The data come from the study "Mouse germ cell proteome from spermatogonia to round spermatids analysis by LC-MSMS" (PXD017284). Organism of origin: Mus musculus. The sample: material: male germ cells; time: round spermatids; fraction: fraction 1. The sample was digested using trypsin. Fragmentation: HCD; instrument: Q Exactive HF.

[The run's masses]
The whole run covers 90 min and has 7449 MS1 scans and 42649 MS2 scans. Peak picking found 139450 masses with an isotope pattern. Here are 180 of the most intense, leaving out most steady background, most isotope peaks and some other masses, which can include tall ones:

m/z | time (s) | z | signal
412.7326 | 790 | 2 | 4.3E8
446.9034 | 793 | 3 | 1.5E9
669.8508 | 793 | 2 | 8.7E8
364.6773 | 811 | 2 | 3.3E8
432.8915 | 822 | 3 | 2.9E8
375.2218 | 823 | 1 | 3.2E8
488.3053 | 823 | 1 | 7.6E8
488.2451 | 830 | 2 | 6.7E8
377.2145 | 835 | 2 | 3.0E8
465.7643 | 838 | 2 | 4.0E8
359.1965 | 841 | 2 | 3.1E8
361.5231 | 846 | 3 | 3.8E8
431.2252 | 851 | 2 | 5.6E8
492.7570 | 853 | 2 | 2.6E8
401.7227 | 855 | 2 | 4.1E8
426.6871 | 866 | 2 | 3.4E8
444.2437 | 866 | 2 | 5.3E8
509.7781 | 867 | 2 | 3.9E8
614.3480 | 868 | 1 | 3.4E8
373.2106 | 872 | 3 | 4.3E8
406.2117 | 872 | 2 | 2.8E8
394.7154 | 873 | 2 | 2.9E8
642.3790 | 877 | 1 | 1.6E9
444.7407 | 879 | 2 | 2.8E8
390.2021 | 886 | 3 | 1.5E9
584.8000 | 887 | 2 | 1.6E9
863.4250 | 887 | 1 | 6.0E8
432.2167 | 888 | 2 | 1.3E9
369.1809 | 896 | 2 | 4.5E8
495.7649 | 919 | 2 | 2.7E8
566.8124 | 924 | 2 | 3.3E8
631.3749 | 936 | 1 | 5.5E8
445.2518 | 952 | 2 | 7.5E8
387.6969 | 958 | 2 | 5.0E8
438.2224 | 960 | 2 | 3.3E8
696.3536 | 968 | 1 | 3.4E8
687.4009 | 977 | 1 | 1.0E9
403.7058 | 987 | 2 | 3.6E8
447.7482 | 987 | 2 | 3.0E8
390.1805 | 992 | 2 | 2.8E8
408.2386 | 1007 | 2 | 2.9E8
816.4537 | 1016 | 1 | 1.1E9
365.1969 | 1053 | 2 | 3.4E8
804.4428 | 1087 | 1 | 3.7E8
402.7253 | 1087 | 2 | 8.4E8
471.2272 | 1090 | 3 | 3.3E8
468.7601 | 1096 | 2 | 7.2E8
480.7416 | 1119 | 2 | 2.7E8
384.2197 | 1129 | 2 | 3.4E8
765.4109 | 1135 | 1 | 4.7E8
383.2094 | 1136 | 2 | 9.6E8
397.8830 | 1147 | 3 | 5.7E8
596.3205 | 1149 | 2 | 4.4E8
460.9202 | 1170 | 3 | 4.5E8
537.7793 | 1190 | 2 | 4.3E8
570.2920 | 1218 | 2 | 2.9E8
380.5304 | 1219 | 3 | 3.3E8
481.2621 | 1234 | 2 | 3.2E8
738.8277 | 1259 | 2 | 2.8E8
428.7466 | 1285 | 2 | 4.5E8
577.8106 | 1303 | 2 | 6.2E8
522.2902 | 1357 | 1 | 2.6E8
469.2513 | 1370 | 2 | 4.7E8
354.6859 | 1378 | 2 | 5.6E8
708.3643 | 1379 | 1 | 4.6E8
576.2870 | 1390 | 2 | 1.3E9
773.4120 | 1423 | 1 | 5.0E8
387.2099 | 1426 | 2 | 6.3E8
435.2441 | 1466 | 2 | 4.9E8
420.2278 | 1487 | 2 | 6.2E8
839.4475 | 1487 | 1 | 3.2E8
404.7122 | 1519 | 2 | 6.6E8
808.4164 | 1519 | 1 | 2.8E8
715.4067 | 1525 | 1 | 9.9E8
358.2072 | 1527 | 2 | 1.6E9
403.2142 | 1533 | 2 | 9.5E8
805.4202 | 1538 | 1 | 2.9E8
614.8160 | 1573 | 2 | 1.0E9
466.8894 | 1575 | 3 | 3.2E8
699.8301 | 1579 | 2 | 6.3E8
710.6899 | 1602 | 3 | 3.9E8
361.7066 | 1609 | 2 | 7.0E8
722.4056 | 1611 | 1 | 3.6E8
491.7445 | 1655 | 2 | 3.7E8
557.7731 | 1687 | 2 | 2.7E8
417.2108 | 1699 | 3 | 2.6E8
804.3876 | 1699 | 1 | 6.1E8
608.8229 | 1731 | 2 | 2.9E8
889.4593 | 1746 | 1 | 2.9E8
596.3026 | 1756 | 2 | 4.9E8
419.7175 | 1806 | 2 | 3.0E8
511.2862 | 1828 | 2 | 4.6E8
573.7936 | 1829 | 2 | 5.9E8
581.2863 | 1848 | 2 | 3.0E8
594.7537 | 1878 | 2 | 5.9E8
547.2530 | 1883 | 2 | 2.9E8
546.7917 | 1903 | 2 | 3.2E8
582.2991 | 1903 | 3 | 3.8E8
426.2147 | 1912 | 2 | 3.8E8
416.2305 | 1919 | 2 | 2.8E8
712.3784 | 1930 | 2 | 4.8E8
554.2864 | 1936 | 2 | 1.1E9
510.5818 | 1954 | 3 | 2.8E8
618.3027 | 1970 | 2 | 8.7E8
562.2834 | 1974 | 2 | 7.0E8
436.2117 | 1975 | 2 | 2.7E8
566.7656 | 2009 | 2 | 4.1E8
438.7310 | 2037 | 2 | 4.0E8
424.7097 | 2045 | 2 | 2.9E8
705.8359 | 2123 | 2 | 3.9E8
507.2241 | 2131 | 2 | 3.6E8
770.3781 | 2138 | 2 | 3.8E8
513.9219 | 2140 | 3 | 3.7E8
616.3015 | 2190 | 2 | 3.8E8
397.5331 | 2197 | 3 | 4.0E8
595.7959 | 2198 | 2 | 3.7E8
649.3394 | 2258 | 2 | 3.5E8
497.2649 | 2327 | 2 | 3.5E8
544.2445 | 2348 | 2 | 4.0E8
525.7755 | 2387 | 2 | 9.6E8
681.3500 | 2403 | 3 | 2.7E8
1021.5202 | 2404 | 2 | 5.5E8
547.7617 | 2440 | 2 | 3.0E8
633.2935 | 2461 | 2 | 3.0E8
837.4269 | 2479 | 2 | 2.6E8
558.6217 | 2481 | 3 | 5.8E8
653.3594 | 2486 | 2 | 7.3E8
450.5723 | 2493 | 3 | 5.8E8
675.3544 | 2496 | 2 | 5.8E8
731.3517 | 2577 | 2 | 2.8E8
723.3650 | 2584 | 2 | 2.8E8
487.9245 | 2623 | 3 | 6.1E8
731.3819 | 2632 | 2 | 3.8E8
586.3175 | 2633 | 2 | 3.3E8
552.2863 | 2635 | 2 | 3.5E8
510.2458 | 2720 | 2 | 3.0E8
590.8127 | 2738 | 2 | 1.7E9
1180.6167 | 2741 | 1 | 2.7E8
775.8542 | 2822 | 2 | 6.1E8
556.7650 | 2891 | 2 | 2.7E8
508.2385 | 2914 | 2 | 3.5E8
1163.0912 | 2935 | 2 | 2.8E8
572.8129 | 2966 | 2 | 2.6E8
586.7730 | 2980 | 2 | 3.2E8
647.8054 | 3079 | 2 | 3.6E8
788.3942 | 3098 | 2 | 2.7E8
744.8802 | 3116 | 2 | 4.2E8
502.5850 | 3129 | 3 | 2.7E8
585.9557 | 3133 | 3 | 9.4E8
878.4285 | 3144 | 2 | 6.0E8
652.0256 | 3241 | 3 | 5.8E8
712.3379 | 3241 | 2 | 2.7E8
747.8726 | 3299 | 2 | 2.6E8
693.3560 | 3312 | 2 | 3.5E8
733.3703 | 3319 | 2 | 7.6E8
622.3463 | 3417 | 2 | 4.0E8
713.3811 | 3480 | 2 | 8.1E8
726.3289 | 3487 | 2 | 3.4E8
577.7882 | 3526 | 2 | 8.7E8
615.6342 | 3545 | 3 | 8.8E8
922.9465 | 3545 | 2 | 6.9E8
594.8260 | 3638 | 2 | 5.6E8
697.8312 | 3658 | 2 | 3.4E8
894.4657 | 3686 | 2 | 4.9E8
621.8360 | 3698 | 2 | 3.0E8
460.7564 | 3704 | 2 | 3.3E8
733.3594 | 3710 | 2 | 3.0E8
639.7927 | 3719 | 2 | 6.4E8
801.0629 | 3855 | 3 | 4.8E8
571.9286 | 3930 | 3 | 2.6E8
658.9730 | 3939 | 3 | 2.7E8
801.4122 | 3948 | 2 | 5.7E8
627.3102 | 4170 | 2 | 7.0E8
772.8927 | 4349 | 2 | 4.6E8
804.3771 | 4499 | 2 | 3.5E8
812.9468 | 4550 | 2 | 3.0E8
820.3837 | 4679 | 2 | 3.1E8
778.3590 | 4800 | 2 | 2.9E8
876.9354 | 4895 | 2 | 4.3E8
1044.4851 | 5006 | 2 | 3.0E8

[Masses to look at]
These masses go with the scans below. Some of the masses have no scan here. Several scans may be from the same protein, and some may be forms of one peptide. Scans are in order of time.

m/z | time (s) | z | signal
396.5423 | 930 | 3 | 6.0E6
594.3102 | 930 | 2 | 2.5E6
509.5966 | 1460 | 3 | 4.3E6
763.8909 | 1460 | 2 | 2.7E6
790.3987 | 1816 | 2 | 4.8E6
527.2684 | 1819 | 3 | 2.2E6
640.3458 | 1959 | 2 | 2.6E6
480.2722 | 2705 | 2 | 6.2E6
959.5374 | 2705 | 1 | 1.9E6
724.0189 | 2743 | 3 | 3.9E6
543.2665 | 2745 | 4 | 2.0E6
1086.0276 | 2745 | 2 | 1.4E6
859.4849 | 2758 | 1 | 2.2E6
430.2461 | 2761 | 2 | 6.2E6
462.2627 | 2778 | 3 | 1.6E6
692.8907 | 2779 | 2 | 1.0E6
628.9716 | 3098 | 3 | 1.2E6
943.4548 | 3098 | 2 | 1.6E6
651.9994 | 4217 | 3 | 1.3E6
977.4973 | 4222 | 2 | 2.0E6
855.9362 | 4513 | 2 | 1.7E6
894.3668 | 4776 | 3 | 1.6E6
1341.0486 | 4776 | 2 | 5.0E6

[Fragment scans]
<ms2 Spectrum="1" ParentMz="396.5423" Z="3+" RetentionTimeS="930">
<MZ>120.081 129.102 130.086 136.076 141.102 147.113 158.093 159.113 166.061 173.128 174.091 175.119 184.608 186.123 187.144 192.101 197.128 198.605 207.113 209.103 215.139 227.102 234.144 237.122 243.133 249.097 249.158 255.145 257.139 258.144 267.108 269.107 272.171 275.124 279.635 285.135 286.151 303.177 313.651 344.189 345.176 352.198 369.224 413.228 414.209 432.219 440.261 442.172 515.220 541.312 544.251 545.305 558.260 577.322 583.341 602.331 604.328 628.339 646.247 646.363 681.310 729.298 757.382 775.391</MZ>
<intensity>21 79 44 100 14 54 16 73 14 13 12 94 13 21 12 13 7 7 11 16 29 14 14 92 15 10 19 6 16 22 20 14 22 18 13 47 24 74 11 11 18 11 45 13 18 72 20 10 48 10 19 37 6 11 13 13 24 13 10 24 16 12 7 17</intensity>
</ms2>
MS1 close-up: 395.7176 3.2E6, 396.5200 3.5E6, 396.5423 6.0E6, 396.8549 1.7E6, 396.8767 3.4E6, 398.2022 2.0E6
Shortlist: {"KFHETLEQR": "99%"}
From: HAUS augmin-like complex subunit 4 (Haus4, Q8BFT2)
Annotation: y1 175.119 | y2 303.177 | y3 432.219 | y4 545.305 | y2-NH3 286.151 | immonium F 120.081 | y3-H2O 414.209 | y6 775.391 | y1-NH3 158.093 | b3 413.228 | y5-H2O 628.339 | b5-NH3^2 313.651 | y6-H2O 757.382 | b3-NH3^2 198.605

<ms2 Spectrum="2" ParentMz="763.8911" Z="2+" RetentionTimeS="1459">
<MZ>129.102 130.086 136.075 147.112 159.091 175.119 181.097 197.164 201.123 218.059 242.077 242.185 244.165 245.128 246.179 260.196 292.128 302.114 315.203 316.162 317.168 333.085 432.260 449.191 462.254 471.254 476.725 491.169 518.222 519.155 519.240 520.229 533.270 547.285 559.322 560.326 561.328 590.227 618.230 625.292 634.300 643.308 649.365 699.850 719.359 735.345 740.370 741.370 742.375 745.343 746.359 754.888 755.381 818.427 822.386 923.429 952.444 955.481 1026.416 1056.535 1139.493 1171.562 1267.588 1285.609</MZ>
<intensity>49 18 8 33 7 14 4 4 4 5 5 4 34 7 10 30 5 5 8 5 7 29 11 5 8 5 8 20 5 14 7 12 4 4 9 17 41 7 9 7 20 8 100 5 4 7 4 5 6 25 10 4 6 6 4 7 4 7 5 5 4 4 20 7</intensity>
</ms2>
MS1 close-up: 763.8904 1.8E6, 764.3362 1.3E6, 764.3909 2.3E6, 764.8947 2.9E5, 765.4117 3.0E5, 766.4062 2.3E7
Shortlist: {"KLNDTHNELSDIK": "99%"}
From: Testis-specific gene 10 protein (Tsga10, Q6NY15)
Annotation: y1-H2O 129.102 | y1 147.112 | y2 260.196 | b11 1267.588 | b11^2 634.300 | y1-NH3 130.086 | b8^2 476.725 | y11^2 643.308 | y4 462.254 | y8 955.481 | b11-H2O^2 625.292 | y11 1285.609 | y7 818.427 | prec-NH3^2 755.381 | y9 1056.535 | b4 471.254 | y12^2 699.850 | b2 242.185 | b8 952.444 | prec-H2O^2 754.888 | b9^2 533.270 | y10 1171.562

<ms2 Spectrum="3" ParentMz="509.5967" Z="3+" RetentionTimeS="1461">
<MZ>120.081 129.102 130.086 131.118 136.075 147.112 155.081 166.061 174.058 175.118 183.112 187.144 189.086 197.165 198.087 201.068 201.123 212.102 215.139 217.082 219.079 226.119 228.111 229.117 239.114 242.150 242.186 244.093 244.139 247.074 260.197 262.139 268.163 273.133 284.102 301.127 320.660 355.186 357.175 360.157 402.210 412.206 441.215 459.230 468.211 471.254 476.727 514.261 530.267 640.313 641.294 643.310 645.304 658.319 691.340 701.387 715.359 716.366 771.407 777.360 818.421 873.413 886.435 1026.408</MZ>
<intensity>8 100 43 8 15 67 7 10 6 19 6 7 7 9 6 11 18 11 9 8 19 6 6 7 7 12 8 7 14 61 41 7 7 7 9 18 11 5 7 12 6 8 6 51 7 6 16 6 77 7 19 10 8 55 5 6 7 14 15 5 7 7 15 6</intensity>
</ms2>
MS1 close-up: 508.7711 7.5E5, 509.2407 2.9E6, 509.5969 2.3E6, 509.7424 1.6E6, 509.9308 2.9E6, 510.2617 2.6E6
The same neutral mass as scan 2, in a different charge state and at about the same time. Shared peaks include scan 2's b2, b4, b8^2, y1, y2, y7 and y11^2.
Shortlist: {"KLNDTHNELSDIK": "99%"}
From: Testis-specific gene 10 protein (Tsga10, Q6NY15)
Annotation: y1-H2O 129.102 | y1 147.112 | y1-NH3 130.086 | y2 260.197 | b8^2 476.727 | y11^2 643.310 | b2 242.186 | b7^2 412.206 | b8-NH3^2 468.211 | internal-NEL 357.175 | y7 818.421 | b4 471.254 | b6^2 355.186

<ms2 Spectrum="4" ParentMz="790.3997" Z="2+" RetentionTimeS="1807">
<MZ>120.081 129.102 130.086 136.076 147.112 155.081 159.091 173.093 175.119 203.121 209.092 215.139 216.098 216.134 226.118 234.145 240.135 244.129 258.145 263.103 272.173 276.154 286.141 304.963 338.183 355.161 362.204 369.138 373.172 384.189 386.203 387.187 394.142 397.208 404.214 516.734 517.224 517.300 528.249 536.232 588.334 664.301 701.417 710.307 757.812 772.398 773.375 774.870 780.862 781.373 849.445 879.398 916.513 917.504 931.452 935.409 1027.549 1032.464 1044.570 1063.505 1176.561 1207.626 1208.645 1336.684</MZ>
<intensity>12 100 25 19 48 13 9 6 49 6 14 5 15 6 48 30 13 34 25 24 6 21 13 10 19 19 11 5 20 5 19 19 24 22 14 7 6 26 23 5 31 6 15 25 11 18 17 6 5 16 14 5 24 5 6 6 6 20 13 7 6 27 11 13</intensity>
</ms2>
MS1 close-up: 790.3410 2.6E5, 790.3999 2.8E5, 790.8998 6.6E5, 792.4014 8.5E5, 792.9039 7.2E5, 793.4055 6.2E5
Shortlist: {"DKEYQSQIALQEK": "99%"}
From: Testis-specific gene 10 protein (Tsga10, Q6NY15)
Annotation: y1-H2O 129.102 | y1 147.112 | b2-H2O 226.118 | b2 244.129 | y5 588.334 | y10 1207.626 | y4 517.300 | y1-NH3 130.086 | y2-H2O 258.145 | y8 916.513 | y2 276.154 | b3 373.172 | immonium Y 136.076 | b3-H2O 355.161 | y3-H2O 386.203 | y3-NH3 387.187 | y6 701.417 | internal-QS 216.098 | y3 404.214 | y11 1336.684 | y9 1044.570 | b9 1063.505 | y9-NH3 1027.549 | b5 664.301 | a2 216.134 | b7 879.398 | b4 536.232

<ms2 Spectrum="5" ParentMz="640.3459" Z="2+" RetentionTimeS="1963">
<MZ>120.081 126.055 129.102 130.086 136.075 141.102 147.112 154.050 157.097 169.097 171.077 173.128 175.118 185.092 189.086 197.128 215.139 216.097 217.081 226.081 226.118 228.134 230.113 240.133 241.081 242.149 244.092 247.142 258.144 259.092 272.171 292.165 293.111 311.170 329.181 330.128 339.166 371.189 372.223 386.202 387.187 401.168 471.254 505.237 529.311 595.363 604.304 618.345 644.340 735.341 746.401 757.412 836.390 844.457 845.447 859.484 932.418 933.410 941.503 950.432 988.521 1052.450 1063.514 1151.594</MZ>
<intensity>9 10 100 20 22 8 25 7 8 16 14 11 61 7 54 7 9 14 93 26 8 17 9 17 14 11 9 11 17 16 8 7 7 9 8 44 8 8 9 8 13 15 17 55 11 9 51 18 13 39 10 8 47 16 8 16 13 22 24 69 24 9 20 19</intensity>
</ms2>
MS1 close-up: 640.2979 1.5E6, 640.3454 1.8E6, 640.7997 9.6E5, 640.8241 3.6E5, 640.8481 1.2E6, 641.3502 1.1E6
Shortlist: {"KYELQLTQEK": "99%"}
From: Testis-specific gene 10 protein (Tsga10, Q6NY15)
Annotation: y1-H2O 129.102 | y1 147.112 | y8 988.521 | immonium Y 136.075 | y1-NH3 130.086 | y9 1151.594 | y5 618.345 | y2-H2O 258.144 | y7 859.484 | y3-NH3 387.187 | b5-H2O 644.340 | y6 746.401 | y3-H2O 386.202 | b6-H2O 757.412 | b2 292.165

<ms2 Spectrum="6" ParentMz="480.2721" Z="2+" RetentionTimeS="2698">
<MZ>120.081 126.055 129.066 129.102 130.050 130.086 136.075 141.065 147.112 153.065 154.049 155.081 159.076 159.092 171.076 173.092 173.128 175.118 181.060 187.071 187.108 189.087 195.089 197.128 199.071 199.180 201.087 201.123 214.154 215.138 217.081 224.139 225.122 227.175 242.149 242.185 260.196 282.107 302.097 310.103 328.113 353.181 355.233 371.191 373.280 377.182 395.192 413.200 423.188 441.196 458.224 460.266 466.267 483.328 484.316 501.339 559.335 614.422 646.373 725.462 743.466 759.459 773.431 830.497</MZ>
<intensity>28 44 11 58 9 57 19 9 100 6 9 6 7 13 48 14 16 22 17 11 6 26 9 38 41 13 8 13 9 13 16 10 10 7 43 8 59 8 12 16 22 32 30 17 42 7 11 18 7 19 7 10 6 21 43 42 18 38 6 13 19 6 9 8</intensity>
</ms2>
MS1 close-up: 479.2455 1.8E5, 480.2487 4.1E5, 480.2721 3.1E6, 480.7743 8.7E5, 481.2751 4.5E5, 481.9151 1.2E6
Shortlist: {"ESEIQLLK": "98%"}
From: Testis-specific gene 10 protein (Tsga10, Q6NY15)
Annotation: y1 147.112 | y2 260.196 | y1-H2O 129.102 | y1-NH3 130.086 | y4-NH3 484.316 | internal-IQ 242.149 | y3 373.280 | y4 501.339 | b2-H2O 199.071 | y5 614.422 | internal-EIQ-H2O 353.181 | internal-IQL 355.233 | a2 189.087 | b3-H2O 328.113 | y4-H2O 483.328 | y6 743.466 | b4-H2O 441.196 | internal-EIQ 371.191 | b2 217.081 | internal-LL-CO 199.180 | internal-IQ-CO 214.154 | y7 830.497 | y2-H2O 242.185 | internal-LL 227.175 | internal-SEIQ 458.224

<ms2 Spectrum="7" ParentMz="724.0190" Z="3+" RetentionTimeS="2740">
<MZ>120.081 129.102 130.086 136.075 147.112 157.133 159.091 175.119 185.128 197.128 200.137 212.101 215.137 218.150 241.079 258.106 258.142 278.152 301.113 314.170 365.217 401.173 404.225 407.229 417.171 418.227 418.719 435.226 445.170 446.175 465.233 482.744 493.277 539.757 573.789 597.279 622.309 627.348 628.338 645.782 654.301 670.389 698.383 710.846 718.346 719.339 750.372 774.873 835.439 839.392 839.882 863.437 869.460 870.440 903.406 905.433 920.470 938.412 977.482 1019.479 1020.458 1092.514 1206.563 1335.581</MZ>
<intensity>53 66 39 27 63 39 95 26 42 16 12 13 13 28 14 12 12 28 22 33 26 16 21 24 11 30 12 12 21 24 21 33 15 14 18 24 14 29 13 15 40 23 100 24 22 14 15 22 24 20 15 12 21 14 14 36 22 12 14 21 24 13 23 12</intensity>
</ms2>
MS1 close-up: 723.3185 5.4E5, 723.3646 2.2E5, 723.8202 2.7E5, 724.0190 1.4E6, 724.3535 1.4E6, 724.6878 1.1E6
Shortlist: {"ERDILAHENDNLQEQFAK": "99%"}
From: Testis-specific gene 10 protein (Tsga10, Q6NY15)
Annotation: b6 698.383 | y1-H2O 129.102 | y1 147.112 | immonium F 120.081 | internal-LA 185.128 | b11^2 654.301 | y1-NH3 130.086 | internal-LA-CO 157.133 | b8^2 482.744 | b7^2 418.227 | b5 627.348 | y2 218.150 | y3 365.217 | b10^2 597.279 | b12^2 710.846 | b7 835.439 | y10 1206.563 | a6 670.389 | b13^2 774.873 | prec-NH3^3 718.346 | b14^2 839.392 | b3 401.173 | y4 493.277 | y6 750.372 | b11-NH3^2 645.782 | y5 622.309 | b9^2 539.757 | y9 1092.514 | internal-QE 258.106 | y2-H2O 200.137

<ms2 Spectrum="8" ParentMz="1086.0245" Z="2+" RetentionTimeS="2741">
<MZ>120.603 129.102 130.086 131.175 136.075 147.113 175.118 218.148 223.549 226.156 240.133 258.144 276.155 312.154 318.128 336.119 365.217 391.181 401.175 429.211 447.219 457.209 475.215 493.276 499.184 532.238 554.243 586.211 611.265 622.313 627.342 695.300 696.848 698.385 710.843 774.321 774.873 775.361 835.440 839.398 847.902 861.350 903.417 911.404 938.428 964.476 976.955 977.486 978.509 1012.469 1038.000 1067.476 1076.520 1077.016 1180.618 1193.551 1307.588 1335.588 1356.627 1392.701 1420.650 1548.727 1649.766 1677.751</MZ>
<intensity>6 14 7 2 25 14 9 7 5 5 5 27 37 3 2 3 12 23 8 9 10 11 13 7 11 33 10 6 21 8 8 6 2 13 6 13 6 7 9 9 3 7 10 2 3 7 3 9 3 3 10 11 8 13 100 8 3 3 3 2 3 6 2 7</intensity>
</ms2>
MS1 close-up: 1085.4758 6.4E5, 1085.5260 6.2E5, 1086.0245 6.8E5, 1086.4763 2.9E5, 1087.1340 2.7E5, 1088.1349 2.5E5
Shortlist: {"ERDILAHENDNLQEQFAK via the M+1 peak": "98%"}
From: Testis-specific gene 10 protein (Tsga10, Q6NY15)
Annotation: y1 147.113 | y1-H2O 129.102 | prec-NH3^2 1077.016 | b6 698.385 | y3 365.217 | b15^2 903.417 | y8 977.486 | b7 835.440 | b14^2 839.398 | y5 622.313 | b5 627.342 | prec-H2O^2 1076.520 | b3 401.175 | b10 1193.551 | y2 218.148 | y4 493.276 | y1-NH3 130.086 | b14 1677.751 | b8 964.476 | b13^2 774.873 | b13 1548.727 | b12^2 710.843 | b17^2 1012.469 | b11 1307.588 | b12 1420.650 | y11 1335.588 | b16^2 976.955

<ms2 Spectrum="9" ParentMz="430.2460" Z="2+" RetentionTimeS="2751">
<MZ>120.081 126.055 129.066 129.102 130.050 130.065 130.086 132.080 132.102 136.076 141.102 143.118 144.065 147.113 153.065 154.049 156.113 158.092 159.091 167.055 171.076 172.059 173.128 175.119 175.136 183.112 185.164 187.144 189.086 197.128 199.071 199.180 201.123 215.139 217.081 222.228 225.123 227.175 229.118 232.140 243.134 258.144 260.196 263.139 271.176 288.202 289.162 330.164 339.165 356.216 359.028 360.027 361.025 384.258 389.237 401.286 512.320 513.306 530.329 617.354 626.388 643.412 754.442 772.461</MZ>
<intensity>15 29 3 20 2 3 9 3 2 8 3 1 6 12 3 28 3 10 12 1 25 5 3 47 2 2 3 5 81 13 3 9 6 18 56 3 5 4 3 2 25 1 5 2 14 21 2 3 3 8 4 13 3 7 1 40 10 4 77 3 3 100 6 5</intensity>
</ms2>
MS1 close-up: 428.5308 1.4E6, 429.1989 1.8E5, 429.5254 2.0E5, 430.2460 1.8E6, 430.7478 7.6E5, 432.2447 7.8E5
Shortlist: {"SEIELLR": "99%"}
From: Testis-specific gene 10 protein (Tsga10, Q6NY15)
Annotation: y5 643.412 | a2 189.086 | y4 530.329 | b2 217.081 | y1 175.119 | y3 401.286 | internal-EI 243.134 | y2 288.202 | internal-EI-CO 215.139 | y2-NH3 271.176 | y4-H2O 512.320 | y1-NH3 158.092 | internal-LL-CO 199.180 | internal-IEL 356.216 | y3-NH3 384.258 | y6-H2O 754.442 | y6 772.461 | internal-EI-H2O 225.123 | y4-NH3 513.306 | internal-LL 227.175 | b2-H2O 199.071 | y5-NH3 626.388 | b3 330.164

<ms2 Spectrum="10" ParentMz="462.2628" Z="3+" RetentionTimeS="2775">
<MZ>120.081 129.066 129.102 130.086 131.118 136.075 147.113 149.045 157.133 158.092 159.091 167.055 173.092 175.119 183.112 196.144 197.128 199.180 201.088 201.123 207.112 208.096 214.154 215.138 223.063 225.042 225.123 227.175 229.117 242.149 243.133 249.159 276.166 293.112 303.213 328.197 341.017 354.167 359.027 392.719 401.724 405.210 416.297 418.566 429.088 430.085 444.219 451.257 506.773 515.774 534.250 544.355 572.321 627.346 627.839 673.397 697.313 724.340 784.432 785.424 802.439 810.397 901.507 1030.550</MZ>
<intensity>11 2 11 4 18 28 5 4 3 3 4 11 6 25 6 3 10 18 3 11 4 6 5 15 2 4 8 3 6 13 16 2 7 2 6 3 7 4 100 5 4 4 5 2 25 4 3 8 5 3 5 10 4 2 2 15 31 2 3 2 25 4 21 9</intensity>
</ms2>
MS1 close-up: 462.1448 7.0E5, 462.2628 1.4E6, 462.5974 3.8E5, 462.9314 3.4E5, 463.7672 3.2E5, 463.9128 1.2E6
Shortlist: {"LQLEVEEQLKR": "99%"}
From: HAUS augmin-like complex subunit 4 (Haus4, Q8BFT2)
Annotation: y6 802.439 | y1 175.119 | y7 901.507 | y5 673.397 | b2 242.149 | y4 544.355 | y8 1030.550 | y7^2 451.257 | b2-NH3 225.123 | y2 303.213 | y3 416.297 | y8-H2O^2 506.773 | a2 214.154 | y6-H2O^2 392.719 | y9^2 572.321 | y6^2 401.724 | y8^2 515.774 | y1-NH3 158.092 | y5-H2O^2 328.197 | y6-H2O 784.432 | y10-NH3^2 627.839 | y10-H2O^2 627.346

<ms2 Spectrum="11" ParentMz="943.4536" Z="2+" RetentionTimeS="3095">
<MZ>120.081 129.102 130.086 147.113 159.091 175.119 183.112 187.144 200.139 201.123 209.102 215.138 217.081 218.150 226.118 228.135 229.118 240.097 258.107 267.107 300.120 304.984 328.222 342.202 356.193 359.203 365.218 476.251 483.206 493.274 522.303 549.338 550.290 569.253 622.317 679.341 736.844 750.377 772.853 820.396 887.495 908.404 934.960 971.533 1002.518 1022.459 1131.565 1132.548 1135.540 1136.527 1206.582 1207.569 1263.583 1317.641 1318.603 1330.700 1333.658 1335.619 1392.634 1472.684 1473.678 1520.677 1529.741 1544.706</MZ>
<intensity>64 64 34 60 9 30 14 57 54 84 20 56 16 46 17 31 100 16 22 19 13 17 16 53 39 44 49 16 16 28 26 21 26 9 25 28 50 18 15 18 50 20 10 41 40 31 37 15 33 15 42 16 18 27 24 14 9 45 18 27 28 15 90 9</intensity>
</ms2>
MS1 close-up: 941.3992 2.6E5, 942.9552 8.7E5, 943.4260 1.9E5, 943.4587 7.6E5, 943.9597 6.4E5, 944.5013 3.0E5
Shortlist: {"DILAHENDNLQEQFAK via the M+1 peak": "99%"}
From: Testis-specific gene 10 protein (Tsga10, Q6NY15)
Annotation: b2 229.118 | a2 201.123 | immonium F 120.081 | y1-H2O 129.102 | y1 147.113 | y2-H2O 200.139 | b3 342.202 | y12^2 736.844 | y3 365.218 | y2 218.150 | y11 1335.619 | y10 1206.582 | internal-NLQ 356.193 | y1-NH3 130.086 | b10 1135.540 | b9 1022.459 | internal-NL 228.135 | y4 493.274 | b6 679.341 | y12 M+1 1473.678 | y12 1472.684 | a5 522.303 | b5 550.290 | y5 622.317 | y11-NH3 1318.603 | internal-QE 258.107 | b8 908.404 | internal-AH 209.102 | internal-HE 267.107 | y6 750.377 | b12 1392.634 | b11 1263.583 | y14-NH3^2 820.396 | y4-NH3 476.251 | internal-QE-H2O 240.097 | b13 1520.677

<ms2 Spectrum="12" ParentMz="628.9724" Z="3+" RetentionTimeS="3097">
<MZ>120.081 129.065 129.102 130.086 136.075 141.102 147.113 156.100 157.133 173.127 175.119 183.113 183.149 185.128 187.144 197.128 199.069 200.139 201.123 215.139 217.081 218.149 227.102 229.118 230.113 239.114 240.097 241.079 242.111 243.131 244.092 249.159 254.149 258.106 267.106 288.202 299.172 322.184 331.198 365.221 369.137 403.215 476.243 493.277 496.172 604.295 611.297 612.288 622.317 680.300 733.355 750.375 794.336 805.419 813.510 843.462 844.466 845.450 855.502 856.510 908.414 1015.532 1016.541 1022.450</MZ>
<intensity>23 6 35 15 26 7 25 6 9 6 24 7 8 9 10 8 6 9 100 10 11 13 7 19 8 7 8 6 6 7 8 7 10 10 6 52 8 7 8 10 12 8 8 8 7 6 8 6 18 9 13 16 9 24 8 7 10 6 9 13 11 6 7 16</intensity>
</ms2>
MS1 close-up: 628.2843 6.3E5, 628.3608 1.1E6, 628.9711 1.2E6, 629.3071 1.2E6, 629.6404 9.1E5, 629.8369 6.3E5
Compared with scan 7, the neutral mass is about 285.14 Da lighter. The peaks in common include scan 7's y1, y2, y3, y4, y5 and y6.
Shortlist: {"DILAHENDNLQEQFAK": "99%"}
From: Testis-specific gene 10 protein (Tsga10, Q6NY15)
Annotation: a2 201.123 | y1-H2O 129.102 | y1 147.113 | immonium F 120.081 | b2 229.118 | y5 622.317 | b9 1022.450 | y6 750.375 | y1-NH3 130.086 | y6-NH3 733.355 | y2 218.149 | b8 908.414 | y3 365.221 | y2-H2O 200.139 | y4-NH3 476.243 | y4 493.277 | y3^2 183.113 | internal-LAH 322.184 | y7-H2O 845.450

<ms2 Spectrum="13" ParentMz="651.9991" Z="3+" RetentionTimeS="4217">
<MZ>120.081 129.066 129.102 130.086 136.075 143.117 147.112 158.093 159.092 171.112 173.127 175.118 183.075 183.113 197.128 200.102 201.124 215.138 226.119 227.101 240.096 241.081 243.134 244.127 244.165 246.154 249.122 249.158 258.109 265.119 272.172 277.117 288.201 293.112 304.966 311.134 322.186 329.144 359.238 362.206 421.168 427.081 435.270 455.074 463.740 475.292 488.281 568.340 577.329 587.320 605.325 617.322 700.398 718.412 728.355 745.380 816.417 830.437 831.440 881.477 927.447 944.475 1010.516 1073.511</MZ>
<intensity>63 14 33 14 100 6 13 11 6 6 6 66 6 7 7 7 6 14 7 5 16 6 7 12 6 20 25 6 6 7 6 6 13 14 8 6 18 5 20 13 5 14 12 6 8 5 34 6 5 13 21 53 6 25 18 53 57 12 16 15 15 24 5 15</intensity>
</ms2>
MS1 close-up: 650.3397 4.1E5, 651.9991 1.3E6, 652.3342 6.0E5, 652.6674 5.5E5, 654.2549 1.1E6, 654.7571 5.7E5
Shortlist: {"DKTFLLYEQAQEEIAR": "98%"}
From: Testis-specific gene 10 protein (Tsga10, Q6NY15)
Annotation: immonium Y 136.075 | y1 175.118 | immonium F 120.081 | y7 816.417 | y5 617.322 | y6 745.380 | y4 488.281 | internal-TF 249.122 | b6 718.412 | y8 944.475 | b5 605.325 | y3 359.238 | y2 246.154 | y6-NH3 728.355 | internal-EQ-H2O 240.096 | b7 881.477 | y9 1073.511 | y8-NH3 927.447 | internal-EI-CO 215.138 | internal-YE 293.112 | b5-H2O 587.320 | internal-TFL 362.206 | b2 244.127 | y1-NH3 158.093 | y8-H2O^2 463.740 | b2-H2O 226.119 | internal-EI 243.134 | internal-YE-CO 265.119 | internal-QA 200.102 | internal-EQA-H2O 311.134 | internal-EQ 258.109 | b6-H2O 700.398 | b2-NH3 227.101 | internal-TFLL 475.292 | a5 577.329 | b8 1010.516 | internal-EQA 329.144 | internal-YEQ 421.168

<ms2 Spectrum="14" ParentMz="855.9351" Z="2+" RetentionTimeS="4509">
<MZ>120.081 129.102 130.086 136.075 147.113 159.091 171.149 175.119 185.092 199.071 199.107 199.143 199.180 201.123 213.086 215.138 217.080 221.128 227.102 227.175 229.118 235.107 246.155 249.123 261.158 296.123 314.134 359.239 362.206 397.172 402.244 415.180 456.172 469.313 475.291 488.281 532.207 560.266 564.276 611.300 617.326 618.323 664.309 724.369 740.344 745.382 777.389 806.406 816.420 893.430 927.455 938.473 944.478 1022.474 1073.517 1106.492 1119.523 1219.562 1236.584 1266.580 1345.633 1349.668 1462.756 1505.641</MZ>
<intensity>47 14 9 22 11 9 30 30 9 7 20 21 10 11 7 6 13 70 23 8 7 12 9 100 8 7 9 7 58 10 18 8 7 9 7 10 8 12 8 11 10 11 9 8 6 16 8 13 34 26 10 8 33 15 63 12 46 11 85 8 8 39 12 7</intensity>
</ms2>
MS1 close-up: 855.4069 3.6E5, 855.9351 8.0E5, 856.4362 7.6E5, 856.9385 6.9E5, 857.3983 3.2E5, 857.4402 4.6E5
Compared with scan 13, the neutral mass is about 243.12 Da lighter. Recurring here: that scan's y2, y3, y4, y5, y6, y7, y8 and y9. Moved by the same mass: scan 13's b5 to 362.206 (b3 here), b6 to 475.291 (b4 here).
Shortlist: {"TFLLYEQAQEEIAR": "99%"}
From: Testis-specific gene 10 protein (Tsga10, Q6NY15)
Annotation: b2 249.123 | y10 1236.584 | a2 221.128 | y9 1073.517 | b3 362.206 | immonium F 120.081 | y11 1349.668 | y7 816.420 | y8 944.478 | y1 175.119 | immonium Y 136.075 | y6 745.382 | y12 1462.756 | y10-NH3 1219.562 | y4 488.281 | y5 617.326 | internal-LL-CO 199.180 | y8-NH3 927.455 | y2 246.155 | internal-LL 227.175 | internal-FL 261.158 | y3 359.239 | b4 475.291

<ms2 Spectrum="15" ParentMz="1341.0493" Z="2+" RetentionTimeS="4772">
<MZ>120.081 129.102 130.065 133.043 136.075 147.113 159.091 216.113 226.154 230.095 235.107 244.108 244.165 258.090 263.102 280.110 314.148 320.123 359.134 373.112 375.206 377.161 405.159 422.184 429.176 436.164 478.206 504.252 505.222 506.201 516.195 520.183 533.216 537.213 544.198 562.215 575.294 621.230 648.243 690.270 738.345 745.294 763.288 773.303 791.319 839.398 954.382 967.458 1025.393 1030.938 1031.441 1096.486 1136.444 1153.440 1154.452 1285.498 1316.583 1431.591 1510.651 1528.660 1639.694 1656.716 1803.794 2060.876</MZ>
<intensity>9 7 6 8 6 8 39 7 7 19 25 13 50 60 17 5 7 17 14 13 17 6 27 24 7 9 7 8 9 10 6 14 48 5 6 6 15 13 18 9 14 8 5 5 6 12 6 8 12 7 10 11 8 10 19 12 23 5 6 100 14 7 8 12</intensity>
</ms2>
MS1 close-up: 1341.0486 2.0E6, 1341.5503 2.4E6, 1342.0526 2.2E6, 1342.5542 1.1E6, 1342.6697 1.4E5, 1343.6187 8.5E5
Shortlist: {"DFGWDPC(cam)FQPDGYEQTYAEMPK": "99%"}
From: Inosine triphosphate pyrophosphatase (Itpa, Q9D892)
Annotation: y13 1528.660 | internal-PC(cam) 258.090 | y2 244.165 | internal-PC(cam)FQ 533.216 | immonium W 159.091 | internal-PC(cam)F 405.159 | a2 235.107 | y11 1316.583 | internal-PC(cam)-CO 230.095 | b2 263.102 | y3 375.206 | b3 320.123 | y5 575.294 | internal-DPC(cam)F 520.183 | internal-GWD 359.134 | y14-NH3 1639.694 | y6 738.345 | b5 621.230 | internal-GW 244.108 | y7 839.398 | b8 1025.393 | y17 2060.876 | y9 1096.486 | y17^2 M+1 1031.441 | b4 506.201 | b9 1153.440 | immonium F 120.081 | internal-PDGYEQ 690.270 | internal-C(cam)FQ 436.164 | y1 147.113 | immonium C(cam) 133.043 | internal-PC(cam)FQPD 745.294 | y15 1803.794 | y4 504.252 | y8 967.458 | y14 1656.716 | y1-H2O 129.102 | a4 478.206 | internal-GW-CO 216.113 | y2-H2O 226.154 | y17^2 1030.938 | internal-PDGYE 562.215 | y13-H2O 1510.651 | immonium Y 136.075 | y12 1431.591

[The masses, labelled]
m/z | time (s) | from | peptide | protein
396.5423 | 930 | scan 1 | KFHETLEQR | Haus4
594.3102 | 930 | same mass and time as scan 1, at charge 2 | KFHETLEQR | Haus4
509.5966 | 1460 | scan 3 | KLNDTHNELSDIK | Tsga10
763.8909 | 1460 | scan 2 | KLNDTHNELSDIK | Tsga10
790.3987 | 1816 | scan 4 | DKEYQSQIALQEK | Tsga10
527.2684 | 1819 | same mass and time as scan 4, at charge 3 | DKEYQSQIALQEK | Tsga10
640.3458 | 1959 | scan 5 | KYELQLTQEK | Tsga10
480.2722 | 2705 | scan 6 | ESEIQLLK | Tsga10
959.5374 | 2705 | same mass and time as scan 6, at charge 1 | ESEIQLLK | Tsga10
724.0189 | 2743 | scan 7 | ERDILAHENDNLQEQFAK | Tsga10
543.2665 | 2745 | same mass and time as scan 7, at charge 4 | ERDILAHENDNLQEQFAK | Tsga10
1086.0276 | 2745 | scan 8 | ERDILAHENDNLQEQFAK via the M+1 peak | Tsga10
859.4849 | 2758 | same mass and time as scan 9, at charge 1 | SEIELLR | Tsga10
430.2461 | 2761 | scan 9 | SEIELLR | Tsga10
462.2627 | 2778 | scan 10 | LQLEVEEQLKR | Haus4
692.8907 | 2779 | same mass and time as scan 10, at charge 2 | LQLEVEEQLKR | Haus4
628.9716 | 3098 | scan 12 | DILAHENDNLQEQFAK | Tsga10
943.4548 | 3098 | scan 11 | DILAHENDNLQEQFAK via the M+1 peak | Tsga10
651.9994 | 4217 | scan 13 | DKTFLLYEQAQEEIAR | Tsga10
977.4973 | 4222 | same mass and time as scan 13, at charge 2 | DKTFLLYEQAQEEIAR | Tsga10
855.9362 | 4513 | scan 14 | TFLLYEQAQEEIAR | Tsga10
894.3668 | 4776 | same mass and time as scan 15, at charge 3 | DFGWDPC(cam)FQPDGYEQTYAEMPK | Itpa
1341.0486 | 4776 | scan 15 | DFGWDPC(cam)FQPDGYEQTYAEMPK | Itpa

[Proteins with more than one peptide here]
- Scans 1 and 10: 2 peptides of HAUS augmin-like complex subunit 4 (Haus4, Q8BFT2). These scans cover residues 110-118 and 164-174 of its 363 residues.
- Scans 2, 3, 4, 5, 6, 7, 8, 9, 11, 12, 13 and 14: 9 peptides of Testis-specific gene 10 protein (Tsga10, Q6NY15). These scans cover residues 62-77, 225-234, 346-363, 374-386, 548-554 and 576-596 of its 697 residues.